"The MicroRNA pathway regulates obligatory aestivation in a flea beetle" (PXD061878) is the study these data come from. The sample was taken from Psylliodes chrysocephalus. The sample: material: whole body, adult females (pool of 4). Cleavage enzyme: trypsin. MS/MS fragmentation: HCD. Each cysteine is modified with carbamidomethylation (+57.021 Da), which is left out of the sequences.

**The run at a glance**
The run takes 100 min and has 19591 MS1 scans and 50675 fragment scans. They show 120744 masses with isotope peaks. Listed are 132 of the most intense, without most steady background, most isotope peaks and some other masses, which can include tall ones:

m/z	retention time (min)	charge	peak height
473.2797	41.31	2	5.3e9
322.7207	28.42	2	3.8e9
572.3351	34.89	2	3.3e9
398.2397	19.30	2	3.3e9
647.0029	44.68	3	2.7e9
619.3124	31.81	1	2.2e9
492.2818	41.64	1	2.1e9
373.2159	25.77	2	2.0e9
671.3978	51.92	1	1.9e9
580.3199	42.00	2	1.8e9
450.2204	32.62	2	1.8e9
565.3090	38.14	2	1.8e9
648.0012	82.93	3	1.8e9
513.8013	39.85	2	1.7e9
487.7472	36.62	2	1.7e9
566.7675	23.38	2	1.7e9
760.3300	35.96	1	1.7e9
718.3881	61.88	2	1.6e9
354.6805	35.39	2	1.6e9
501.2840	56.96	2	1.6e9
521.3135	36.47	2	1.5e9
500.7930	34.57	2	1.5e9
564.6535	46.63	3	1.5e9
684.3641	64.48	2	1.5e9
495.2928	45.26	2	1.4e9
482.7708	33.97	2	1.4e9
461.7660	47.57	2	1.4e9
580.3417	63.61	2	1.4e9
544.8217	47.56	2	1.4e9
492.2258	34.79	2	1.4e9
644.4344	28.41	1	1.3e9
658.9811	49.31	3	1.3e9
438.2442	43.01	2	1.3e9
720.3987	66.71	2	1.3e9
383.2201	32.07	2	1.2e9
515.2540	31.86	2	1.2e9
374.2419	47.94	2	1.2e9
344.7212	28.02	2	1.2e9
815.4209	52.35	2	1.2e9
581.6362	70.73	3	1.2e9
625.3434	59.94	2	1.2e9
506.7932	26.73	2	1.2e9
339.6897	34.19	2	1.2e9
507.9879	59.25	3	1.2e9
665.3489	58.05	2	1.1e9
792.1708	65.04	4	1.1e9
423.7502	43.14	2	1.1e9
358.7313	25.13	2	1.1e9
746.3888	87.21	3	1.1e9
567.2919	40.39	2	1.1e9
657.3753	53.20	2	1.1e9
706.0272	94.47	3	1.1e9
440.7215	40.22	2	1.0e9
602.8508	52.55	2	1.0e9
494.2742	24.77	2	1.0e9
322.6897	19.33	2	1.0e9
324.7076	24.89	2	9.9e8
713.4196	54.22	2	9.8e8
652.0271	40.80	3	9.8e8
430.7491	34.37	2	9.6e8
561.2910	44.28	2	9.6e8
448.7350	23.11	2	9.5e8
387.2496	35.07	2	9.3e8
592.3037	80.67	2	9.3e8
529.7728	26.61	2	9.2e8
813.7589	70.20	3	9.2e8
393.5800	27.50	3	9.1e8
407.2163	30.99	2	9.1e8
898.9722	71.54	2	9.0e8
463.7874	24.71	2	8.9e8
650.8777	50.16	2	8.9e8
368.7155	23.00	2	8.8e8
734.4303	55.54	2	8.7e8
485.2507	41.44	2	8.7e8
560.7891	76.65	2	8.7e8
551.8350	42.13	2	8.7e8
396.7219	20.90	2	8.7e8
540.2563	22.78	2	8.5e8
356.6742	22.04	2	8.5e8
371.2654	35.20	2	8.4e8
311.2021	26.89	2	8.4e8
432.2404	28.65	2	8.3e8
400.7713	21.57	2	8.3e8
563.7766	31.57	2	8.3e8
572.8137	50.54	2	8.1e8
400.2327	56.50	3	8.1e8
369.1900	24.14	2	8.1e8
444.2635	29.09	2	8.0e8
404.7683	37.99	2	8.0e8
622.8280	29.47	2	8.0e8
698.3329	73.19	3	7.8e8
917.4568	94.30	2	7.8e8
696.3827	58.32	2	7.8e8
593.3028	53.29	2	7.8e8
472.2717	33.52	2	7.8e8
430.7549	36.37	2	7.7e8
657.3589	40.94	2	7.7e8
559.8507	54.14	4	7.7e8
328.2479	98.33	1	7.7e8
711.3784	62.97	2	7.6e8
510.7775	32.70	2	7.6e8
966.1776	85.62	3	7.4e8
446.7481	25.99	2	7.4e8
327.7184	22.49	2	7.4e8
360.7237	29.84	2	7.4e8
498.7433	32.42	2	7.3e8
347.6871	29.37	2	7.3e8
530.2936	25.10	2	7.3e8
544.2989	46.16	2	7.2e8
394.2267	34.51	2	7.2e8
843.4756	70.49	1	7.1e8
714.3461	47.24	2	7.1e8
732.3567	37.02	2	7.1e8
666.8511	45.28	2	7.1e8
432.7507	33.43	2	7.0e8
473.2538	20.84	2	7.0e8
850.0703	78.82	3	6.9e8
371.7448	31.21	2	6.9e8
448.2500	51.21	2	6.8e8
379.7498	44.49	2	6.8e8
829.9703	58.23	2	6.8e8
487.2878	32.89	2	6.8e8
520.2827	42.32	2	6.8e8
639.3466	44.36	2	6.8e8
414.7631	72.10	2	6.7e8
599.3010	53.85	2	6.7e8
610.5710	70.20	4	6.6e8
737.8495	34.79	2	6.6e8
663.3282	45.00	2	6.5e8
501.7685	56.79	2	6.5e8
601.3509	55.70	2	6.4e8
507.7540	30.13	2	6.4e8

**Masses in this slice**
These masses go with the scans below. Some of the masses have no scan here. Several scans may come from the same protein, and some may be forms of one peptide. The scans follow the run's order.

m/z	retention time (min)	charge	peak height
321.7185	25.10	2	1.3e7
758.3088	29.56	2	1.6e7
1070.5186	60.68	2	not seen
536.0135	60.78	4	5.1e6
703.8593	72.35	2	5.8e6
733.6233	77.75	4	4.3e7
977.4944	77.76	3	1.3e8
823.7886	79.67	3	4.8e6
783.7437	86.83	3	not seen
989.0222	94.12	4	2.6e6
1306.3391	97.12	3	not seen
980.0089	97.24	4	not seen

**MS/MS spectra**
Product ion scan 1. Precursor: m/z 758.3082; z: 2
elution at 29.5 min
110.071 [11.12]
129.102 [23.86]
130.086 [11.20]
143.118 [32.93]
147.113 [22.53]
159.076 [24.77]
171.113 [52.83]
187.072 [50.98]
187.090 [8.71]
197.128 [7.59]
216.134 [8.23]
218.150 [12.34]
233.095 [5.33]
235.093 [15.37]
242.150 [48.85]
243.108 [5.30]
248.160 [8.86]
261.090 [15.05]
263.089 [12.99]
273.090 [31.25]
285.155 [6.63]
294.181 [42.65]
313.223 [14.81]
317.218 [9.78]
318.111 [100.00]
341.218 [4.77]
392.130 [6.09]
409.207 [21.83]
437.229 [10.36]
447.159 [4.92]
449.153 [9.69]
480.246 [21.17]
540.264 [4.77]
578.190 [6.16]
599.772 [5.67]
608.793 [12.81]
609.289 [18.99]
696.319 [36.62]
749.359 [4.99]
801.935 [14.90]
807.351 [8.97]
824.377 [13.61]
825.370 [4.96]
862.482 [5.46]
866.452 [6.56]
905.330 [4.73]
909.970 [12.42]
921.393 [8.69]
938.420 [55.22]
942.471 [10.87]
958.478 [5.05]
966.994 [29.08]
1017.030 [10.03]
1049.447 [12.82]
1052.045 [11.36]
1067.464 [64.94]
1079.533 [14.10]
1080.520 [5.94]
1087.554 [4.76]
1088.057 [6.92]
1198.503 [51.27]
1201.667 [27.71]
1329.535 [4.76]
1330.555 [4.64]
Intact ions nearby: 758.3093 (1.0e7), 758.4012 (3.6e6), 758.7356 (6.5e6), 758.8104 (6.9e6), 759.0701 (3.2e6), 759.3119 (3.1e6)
Ion assignments:
mz,ion
129.102,y1-H2O
130.086,y1-NH3
147.113,y1
159.076,a2
187.072,b2
233.095,internal-ME-CO
235.093,internal-MM-CO
243.108,internal-NQ
261.090,internal-ME
263.089,internal-MM
294.181,y2
318.111,b3
392.130,internal-MME
409.207,y3
449.153,b4
480.246,y4
578.190,b5
609.289,y5
696.319,y6
807.351,y7-NH3
824.377,y7
921.393,y8-NH3
938.420,y8
1049.447,y9-H2O
1067.464,y9
1198.503,y10
1329.535,y11
Candidate peptides:
#1 DAMMENQSEADFK (confidence 99%)

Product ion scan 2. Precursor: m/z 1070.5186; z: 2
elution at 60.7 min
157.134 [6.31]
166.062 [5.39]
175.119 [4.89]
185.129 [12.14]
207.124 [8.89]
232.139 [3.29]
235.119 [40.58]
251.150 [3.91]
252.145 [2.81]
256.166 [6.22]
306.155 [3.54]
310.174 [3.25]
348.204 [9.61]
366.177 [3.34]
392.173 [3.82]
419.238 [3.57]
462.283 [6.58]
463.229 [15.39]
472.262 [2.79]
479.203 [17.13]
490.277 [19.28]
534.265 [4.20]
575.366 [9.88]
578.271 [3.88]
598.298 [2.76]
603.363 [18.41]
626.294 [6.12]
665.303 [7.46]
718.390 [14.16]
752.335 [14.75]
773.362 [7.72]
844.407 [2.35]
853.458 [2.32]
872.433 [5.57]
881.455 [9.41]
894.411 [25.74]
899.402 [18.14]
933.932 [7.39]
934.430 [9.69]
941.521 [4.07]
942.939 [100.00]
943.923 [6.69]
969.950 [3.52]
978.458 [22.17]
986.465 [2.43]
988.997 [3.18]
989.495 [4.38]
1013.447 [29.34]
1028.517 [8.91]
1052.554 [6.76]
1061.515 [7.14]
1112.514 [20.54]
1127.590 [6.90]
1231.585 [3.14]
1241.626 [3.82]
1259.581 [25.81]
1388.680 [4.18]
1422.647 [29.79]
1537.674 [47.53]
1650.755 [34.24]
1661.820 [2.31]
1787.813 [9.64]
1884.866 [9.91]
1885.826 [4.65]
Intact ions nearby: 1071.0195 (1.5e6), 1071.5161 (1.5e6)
Ion assignments:
mz,ion
157.134,a2
175.119,y1
185.129,b2
207.124,internal-PH-CO
232.139,y2
235.119,internal-PH
251.150,internal-HL
256.166,b3
306.155,internal-APH
348.204,internal-PHL
366.177,internal-HLD
392.173,y3
419.238,internal-LAPH
462.283,a5
463.229,internal-PHLD
472.262,b5-H2O
479.203,y4
490.277,b5
575.366,a6
578.271,y5
603.363,b6
626.294,internal-PHLDY
665.303,y6
718.390,b7
752.335,y7
773.362,internal-PHLDYF
853.458,a8
881.455,b8
894.411,y15++
899.402,y8
933.932,y16-H2O++
934.430,y16-NH3++
942.939,y16++
969.950,y17-NH3++
978.458,y17++
1013.447,y9
1028.517,b9
1061.515,precursor-H2O++
1112.514,y10
1127.590,b10
1241.626,b11
1259.581,y11
1422.647,y12
1537.674,y13
1650.755,y14
1661.820,b15
1787.813,y15
1884.866,y16
Candidate peptides:
#1 ALAPHLDYFVNFSSVSCGR (confidence 99%)

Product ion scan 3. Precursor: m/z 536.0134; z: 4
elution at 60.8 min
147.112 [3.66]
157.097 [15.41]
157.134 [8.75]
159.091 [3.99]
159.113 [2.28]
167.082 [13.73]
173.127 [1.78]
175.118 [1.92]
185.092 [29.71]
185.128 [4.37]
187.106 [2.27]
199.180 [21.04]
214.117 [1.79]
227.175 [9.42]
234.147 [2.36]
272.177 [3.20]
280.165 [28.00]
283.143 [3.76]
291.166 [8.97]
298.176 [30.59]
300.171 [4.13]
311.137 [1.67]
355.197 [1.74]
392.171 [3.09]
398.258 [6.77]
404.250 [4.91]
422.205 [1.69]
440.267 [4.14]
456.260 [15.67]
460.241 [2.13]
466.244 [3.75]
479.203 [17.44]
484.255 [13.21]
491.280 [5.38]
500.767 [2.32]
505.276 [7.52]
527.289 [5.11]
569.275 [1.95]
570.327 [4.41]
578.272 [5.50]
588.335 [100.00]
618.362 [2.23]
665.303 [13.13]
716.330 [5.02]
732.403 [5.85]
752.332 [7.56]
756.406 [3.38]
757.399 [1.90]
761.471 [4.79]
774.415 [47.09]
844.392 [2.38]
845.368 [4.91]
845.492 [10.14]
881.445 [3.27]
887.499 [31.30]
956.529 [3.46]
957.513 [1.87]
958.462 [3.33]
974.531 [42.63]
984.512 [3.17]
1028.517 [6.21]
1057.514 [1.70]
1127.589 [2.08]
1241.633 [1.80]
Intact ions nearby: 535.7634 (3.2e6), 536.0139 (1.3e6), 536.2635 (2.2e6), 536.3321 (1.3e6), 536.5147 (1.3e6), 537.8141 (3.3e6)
Ion assignments:
mz,ion
157.134,a2
175.118,y1
185.128,b2
392.171,y3
479.203,y4
578.272,y5
665.303,y6
752.332,y7
881.445,b8
1028.517,b9
1127.589,b10
1241.633,b11
Candidate peptides:
#1 ALAPHLDYFVNFSSVSCGR selected as M+1 (confidence 90%)

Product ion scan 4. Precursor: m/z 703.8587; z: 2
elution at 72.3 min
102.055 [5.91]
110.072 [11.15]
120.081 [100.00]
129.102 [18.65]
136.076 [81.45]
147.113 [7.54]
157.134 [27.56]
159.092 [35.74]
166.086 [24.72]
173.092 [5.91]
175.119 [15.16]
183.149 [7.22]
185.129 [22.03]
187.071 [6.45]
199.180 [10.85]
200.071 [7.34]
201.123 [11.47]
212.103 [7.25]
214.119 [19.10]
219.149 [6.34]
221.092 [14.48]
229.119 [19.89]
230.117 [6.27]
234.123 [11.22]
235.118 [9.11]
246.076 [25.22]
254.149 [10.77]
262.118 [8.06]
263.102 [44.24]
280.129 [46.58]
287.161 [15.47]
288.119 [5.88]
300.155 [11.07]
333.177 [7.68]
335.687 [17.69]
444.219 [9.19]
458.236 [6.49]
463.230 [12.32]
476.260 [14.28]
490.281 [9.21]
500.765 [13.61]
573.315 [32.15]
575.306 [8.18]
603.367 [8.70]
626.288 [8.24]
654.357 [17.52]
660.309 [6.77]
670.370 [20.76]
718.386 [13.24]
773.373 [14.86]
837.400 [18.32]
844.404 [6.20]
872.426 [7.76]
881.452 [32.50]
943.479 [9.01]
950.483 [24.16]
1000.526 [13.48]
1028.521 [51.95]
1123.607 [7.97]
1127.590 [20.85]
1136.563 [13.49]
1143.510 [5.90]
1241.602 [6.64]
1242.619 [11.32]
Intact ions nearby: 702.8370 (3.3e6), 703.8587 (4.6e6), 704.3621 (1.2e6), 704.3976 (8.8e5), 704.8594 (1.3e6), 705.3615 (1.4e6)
Relative to scan 2, the neutral mass is about 733.32 Da lighter. Shared peaks include that scan's b2, b5, b6, b7, b8, b9 and b10. Moved by the same mass: scan 2's y8 to 166.086 (y1 here), y9 to 280.129 (y2 here).
Ion assignments:
mz,ion
110.072,H immonium
120.081,F immonium
136.076,Y immonium
157.134,a2
166.086,y1
185.129,b2
201.123,internal-LD-CO
214.119,internal-VN
229.119,internal-LD
235.118,internal-PH
262.118,y2-H2O
263.102,y2-NH3
280.129,y2
463.230,internal-PHLD
490.281,b5
603.367,b6
718.386,b7
881.452,b8
1000.526,a9
1028.521,b9
1127.590,b10
Candidate peptides:
#1 ALAPHLDYFVNF (confidence 99%)

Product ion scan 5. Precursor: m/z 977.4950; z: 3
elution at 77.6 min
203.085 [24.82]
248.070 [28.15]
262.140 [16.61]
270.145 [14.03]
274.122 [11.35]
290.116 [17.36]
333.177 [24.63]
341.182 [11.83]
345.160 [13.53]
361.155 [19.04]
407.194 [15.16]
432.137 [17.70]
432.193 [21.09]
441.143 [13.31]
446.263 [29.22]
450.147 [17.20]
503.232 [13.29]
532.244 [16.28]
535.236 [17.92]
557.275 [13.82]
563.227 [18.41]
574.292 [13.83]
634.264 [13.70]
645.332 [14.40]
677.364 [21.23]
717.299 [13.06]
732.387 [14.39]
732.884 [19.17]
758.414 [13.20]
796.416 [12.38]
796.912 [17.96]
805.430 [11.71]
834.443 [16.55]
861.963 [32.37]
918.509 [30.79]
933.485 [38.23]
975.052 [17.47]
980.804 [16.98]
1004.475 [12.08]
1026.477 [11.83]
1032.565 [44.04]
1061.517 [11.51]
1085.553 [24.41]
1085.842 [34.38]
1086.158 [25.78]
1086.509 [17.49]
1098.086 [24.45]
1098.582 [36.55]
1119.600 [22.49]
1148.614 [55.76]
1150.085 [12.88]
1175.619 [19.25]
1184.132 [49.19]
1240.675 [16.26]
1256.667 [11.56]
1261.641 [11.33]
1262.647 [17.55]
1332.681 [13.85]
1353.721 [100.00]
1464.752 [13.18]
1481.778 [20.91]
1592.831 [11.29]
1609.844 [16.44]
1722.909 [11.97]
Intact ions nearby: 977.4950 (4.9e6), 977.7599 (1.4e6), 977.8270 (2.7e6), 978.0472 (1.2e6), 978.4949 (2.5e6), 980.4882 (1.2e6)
Ion assignments:
mz,ion
203.085,b2
248.070,internal-SC
262.140,y2
274.122,internal-CL
290.116,b3
333.177,y3
345.160,internal-CLA
361.155,internal-SCL
432.137,b4-H2O
432.193,internal-ASCL
446.263,y4
450.147,b4
535.236,a5
563.227,b5
634.264,b6
677.364,y13++
717.299,b7-H2O
732.387,y14-H2O++
732.884,y14-NH3++
796.416,y15-H2O++
796.912,y15-NH3++
805.430,y15++
834.443,y8
861.963,y16++
918.509,y17++
933.485,y26+++
975.052,y18++
1032.565,y10
1098.086,y20++
1098.582,y20++ iso1
1119.600,y11
1148.614,y21++
1175.619,y22-NH3++
1184.132,y22++
1240.675,y23++
1256.667,y12
1353.721,y13
1464.752,y14-NH3
1481.778,y14
1592.831,y15-NH3
1609.844,y15
1722.909,y16
Candidate peptides:
#1 MASCLATMDILLQQPHSVVASMVLADK selected as M+1 (confidence 99%)

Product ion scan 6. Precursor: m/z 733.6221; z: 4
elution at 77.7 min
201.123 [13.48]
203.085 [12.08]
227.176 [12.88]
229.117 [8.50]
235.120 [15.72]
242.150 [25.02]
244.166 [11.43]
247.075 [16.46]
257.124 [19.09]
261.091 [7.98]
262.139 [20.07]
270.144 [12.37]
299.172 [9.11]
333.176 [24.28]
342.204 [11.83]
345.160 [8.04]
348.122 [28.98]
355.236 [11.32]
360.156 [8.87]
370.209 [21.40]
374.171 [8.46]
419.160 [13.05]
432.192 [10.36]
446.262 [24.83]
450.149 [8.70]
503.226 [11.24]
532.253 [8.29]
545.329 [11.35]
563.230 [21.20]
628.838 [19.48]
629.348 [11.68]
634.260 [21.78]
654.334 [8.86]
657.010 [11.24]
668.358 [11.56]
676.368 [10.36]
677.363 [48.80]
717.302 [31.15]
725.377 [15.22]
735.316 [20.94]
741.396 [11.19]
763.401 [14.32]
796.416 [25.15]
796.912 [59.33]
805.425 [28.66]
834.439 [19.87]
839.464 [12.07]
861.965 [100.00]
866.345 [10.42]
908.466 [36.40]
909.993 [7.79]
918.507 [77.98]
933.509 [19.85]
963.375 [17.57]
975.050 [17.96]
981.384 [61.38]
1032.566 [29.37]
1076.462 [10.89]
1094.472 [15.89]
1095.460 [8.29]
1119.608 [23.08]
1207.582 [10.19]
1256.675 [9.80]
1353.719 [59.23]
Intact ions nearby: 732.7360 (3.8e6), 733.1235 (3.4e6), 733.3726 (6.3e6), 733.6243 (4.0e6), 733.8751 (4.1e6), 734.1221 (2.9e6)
Ion assignments:
mz,ion
201.123,internal-DI-CO
203.085,b2
227.176,internal-IL
229.117,internal-DI
235.120,internal-PH
242.150,internal-LQ
247.075,internal-MD
257.124,internal-QQ
262.139,y2
333.176,y3
342.204,internal-DIL
345.160,internal-CLA
348.122,internal-TMD
355.236,internal-LLQ
360.156,internal-MDI
370.209,internal-LQQ
419.160,internal-ATMD
432.192,internal-ASCL
446.262,y4
450.149,b4
545.329,y5
563.230,b5
628.838,y12++
668.358,y13-H2O++
676.368,y6
677.363,y13++
717.302,b7-H2O
735.316,b7
741.396,y14++
763.401,y7
796.416,y15-H2O++
796.912,y15-NH3++
805.425,y15++
834.439,y8
861.965,y16++
909.993,y17-NH3++
918.507,y17++
933.509,y9
963.375,b9-H2O
975.050,y18++
981.384,b9
1032.566,y10
1076.462,b10-H2O
1094.472,b10
1119.608,y11
1256.675,y12
1353.719,y13
Candidate peptides:
#1 MASCLATMDILLQQPHSVVASMVLADK selected as M+2 (confidence 99%)

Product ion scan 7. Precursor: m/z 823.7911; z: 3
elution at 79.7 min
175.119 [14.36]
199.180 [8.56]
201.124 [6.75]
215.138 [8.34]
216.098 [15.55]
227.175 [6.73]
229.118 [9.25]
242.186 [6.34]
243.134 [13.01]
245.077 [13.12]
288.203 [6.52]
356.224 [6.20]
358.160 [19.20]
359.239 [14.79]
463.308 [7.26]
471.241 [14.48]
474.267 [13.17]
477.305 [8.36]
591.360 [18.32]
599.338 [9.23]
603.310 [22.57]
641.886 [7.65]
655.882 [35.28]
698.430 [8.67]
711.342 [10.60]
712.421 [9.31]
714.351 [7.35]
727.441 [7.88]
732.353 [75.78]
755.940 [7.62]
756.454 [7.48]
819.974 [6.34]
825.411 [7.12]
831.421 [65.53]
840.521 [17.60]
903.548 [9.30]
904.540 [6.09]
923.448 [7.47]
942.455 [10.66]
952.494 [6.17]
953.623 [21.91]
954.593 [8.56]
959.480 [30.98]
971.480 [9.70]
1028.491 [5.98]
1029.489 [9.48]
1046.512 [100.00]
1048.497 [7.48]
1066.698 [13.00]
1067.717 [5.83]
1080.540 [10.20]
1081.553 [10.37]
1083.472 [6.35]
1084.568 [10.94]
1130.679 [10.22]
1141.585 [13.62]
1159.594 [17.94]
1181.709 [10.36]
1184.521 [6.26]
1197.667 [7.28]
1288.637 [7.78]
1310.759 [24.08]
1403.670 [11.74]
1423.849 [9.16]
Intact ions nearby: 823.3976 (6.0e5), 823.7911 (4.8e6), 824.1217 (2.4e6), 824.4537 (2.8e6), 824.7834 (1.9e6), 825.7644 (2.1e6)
Ion assignments:
mz,ion
175.119,y1
288.203,y2
825.411,b7-NH3
903.548,y8
971.480,b8
1084.568,b9
1130.679,y11
1141.585,b10
Candidate peptides:
#1 RLIEESNELGPVGGIFNLAAVLR selected as M+2 (confidence 70%)
#2 RLIEESNELGPVGGIFN(+0.98)LAAVLR selected as M+1 (confidence 15%)
#3 another sequence or form (confidence 15%)
A deamidated peptide is hard to tell from a heavier isotope of the unmodified one.

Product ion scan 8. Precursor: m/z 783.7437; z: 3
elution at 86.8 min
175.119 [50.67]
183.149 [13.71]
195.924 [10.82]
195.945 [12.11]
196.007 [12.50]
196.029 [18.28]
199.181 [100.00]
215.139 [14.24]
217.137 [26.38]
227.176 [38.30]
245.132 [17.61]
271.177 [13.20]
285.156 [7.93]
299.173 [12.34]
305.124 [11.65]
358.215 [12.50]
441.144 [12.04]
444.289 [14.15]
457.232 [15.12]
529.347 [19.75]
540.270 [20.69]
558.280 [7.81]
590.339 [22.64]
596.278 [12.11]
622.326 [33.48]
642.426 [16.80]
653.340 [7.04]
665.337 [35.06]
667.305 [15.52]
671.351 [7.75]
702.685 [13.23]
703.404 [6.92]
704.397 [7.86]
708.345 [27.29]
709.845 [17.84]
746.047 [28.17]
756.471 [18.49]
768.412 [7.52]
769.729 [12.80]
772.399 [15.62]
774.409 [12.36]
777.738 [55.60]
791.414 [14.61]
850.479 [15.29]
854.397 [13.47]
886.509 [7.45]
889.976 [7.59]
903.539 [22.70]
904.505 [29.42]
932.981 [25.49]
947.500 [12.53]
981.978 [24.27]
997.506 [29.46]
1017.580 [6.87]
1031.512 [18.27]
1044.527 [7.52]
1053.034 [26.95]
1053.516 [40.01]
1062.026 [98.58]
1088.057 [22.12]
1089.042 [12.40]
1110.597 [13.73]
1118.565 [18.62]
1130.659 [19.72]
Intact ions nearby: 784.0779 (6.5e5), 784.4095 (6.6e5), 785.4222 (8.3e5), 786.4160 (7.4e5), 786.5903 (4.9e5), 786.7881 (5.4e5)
Ion assignments:
mz,ion
175.119,y1
199.181,a2
227.176,b2
271.177,y2-NH3
299.173,internal-NLA
529.347,y5
642.426,y6
665.337,y19+++
746.047,y21+++
756.471,y7
777.738,precursor-H2O+++
886.509,y8-NH3
903.539,y8
932.981,y18++
997.506,y19++
1053.034,y20-H2O++
1053.516,y20-NH3++
1062.026,y20++
1118.565,y21++
1130.659,y11
Candidate peptides:
#1 LIEESNELGPVGGIFNLAAVLR with a calcium ion in place of two protons (+37.947 Da) (unlocalised) (confidence 40%)
#2 another sequence or form (confidence 60%)

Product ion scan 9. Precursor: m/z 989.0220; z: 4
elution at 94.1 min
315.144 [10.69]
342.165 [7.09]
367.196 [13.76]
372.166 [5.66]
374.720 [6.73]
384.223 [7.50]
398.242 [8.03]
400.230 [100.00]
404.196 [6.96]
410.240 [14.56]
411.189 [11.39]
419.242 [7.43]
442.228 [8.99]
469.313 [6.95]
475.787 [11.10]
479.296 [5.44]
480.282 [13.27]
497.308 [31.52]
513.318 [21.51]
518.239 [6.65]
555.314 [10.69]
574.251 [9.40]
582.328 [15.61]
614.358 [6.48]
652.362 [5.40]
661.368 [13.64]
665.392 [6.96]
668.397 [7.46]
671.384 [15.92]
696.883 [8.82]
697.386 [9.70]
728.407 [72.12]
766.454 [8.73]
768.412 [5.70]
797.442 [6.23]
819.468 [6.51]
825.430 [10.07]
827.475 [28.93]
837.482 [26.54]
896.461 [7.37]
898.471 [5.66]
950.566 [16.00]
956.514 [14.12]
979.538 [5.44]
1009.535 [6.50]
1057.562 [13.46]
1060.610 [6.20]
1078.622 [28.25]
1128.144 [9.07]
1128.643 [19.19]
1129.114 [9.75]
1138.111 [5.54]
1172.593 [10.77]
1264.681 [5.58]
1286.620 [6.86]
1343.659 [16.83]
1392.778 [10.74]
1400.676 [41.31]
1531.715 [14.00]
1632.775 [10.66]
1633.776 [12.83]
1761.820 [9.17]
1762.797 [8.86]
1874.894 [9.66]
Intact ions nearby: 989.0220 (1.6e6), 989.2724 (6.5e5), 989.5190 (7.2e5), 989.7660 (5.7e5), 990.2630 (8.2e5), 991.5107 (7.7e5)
Ion assignments:
mz,ion
315.144,internal-QW
367.196,b4-NH3
372.166,internal-QWG
384.223,b4
400.230,y3
469.313,a5
479.296,b5-H2O
480.282,b5-NH3
497.308,b5
513.318,y4
582.328,internal-PATAIQ
614.358,y5
665.392,b7
671.384,y6
728.407,y7
766.454,b8
819.468,b9-H2O
827.475,y8
837.482,b9
950.566,b10
956.514,y9
1057.562,y10
1060.610,b11-H2O
1078.622,b11
1172.593,y11
1286.620,y12
1343.659,y13
1392.778,b14
1400.676,y14
Candidate peptides:
#1 QVVGLPATAIQWGAIGDVGLILETM(+15.99)GGNDTEVGGTLPQR selected as M+3 (confidence 90%)

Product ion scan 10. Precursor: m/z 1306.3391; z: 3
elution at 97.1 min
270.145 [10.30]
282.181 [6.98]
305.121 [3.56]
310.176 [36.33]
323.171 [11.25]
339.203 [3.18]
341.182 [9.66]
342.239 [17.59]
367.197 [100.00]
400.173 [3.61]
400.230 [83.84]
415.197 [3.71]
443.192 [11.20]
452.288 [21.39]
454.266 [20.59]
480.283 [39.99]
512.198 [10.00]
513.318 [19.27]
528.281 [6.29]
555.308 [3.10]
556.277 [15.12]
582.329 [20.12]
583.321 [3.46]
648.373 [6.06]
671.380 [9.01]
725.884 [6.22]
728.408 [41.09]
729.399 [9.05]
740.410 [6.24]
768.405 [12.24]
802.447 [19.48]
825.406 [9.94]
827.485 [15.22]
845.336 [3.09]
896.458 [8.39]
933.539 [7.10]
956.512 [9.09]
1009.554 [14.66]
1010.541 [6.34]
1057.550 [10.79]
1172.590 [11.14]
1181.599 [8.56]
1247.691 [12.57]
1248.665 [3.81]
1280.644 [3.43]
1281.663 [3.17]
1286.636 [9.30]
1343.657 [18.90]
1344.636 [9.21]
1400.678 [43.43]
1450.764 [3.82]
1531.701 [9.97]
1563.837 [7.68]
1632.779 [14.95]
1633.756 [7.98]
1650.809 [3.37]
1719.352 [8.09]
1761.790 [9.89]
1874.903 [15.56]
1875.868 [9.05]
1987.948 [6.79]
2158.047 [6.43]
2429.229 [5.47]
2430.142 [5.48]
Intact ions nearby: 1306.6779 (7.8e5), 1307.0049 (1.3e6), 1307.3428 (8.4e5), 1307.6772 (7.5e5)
Ion assignments:
mz,ion
270.145,internal-PAT
282.181,a3
310.176,b3
339.203,a4
341.182,internal-PATA
367.197,b4
400.230,y3
452.288,a5
454.266,internal-PATAI
480.283,b5
513.318,y4
582.329,internal-PATAIQ
648.373,b7
671.380,y6
728.408,y7
802.447,b9-H2O
827.485,y8
933.539,b10
956.512,y9
1057.550,y10
1172.590,y11
1247.691,b12
1286.636,y12
1343.657,y13
1400.678,y14
1531.701,y15
1632.779,y16
1719.352,y34++
1761.790,y17
1874.903,y18
1987.948,y19
2158.047,y21
2429.229,y24
Candidate peptides:
#1 (-17.03)-QVVGLPATAIQWGAIGDVGLILETMGGNDTEVGGTLPQR (confidence 99%)

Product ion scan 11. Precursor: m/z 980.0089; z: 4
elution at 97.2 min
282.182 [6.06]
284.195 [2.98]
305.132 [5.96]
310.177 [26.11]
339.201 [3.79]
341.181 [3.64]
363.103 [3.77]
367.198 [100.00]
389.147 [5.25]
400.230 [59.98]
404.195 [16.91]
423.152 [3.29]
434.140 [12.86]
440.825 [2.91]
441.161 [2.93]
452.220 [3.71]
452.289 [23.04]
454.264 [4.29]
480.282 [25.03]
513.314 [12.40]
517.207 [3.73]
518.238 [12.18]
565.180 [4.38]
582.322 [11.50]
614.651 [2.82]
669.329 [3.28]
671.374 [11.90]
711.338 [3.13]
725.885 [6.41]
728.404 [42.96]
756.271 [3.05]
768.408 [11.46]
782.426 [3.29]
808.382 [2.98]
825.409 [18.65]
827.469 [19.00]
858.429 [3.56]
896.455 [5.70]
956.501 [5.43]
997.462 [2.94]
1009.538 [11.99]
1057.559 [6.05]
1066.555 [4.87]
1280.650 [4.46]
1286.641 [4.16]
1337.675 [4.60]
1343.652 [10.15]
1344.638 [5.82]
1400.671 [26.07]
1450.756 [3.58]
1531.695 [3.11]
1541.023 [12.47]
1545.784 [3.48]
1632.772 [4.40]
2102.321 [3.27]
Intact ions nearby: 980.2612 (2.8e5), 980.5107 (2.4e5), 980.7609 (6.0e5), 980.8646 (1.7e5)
The same neutral mass as scan 10, in a different charge state and at about the same time. Shared peaks include that scan's y8, y9, y10, y12, y13, y14, y15 and y16.
Ion assignments:
mz,ion
282.182,a3
284.195,internal-GLI
310.177,b3
339.201,a4
341.181,internal-PATA
367.198,b4
400.230,y3
452.289,a5
454.264,internal-PATAI
480.282,b5
513.314,y4
582.322,internal-PATAIQ
671.374,y6
728.404,y7
808.382,y16-NH3++
827.469,y8
956.501,y9
1057.559,y10
1286.641,y12
1343.652,y13
1400.671,y14
1531.695,y15
1632.772,y16
Candidate peptides:
#1 (-17.03)-QVVGLPATAIQWGAIGDVGLILETMGGNDTEVGGTLPQR (confidence 90%)

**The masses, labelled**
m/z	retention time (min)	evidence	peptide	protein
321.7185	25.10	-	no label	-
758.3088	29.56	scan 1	DAMMENQSEADFK	Fatty acid synthase (A0A9P0DBQ1)
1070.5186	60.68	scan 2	ALAPHLDYFVNFSSVSCGR	Fatty acid synthase (A0A9P0DBQ1)
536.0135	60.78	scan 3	ALAPHLDYFVNFSSVSCGR selected as M+1	Fatty acid synthase (A0A9P0DBQ1)
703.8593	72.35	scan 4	ALAPHLDYFVNF	Fatty acid synthase (A0A9P0DBQ1)
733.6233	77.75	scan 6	MASCLATMDILLQQPHSVVASMVLADK selected as M+2	Fatty acid synthase (A0A9P0DBQ1)
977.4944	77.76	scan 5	MASCLATMDILLQQPHSVVASMVLADK selected as M+1	Fatty acid synthase (A0A9P0DBQ1)
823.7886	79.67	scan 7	RLIEESNELGPVGGIFNLAAVLR selected as M+2 (uncertain)	Fatty acid synthase (A0A9P0DBQ1)
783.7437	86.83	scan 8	LIEESNELGPVGGIFNLAAVLR with a calcium ion in place of two protons (+37.947 Da); the site is not settled (only a guess)	Fatty acid synthase (A0A9P0DBQ1), if the peptide is right
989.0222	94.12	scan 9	QVVGLPATAIQWGAIGDVGLILETM(+15.99)GGNDTEVGGTLPQR selected as M+3	Fatty acid synthase (A0A9P0DBQ1)
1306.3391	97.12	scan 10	(-17.03)-QVVGLPATAIQWGAIGDVGLILETMGGNDTEVGGTLPQR	Fatty acid synthase (A0A9P0DBQ1)
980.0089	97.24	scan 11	(-17.03)-QVVGLPATAIQWGAIGDVGLILETMGGNDTEVGGTLPQR	Fatty acid synthase (A0A9P0DBQ1)

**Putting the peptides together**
- Scans 1, 2, 3, 4, 5, 6, 7, 9, 10 and 11: 6 peptides of Fatty acid synthase (PSYICH_LOCUS15116, A0A9P0DBQ1). These scans cover residues 1844-1879, 1898-1916 and 1939-2004 of its 2380 residues. Scan 8 may belong here too.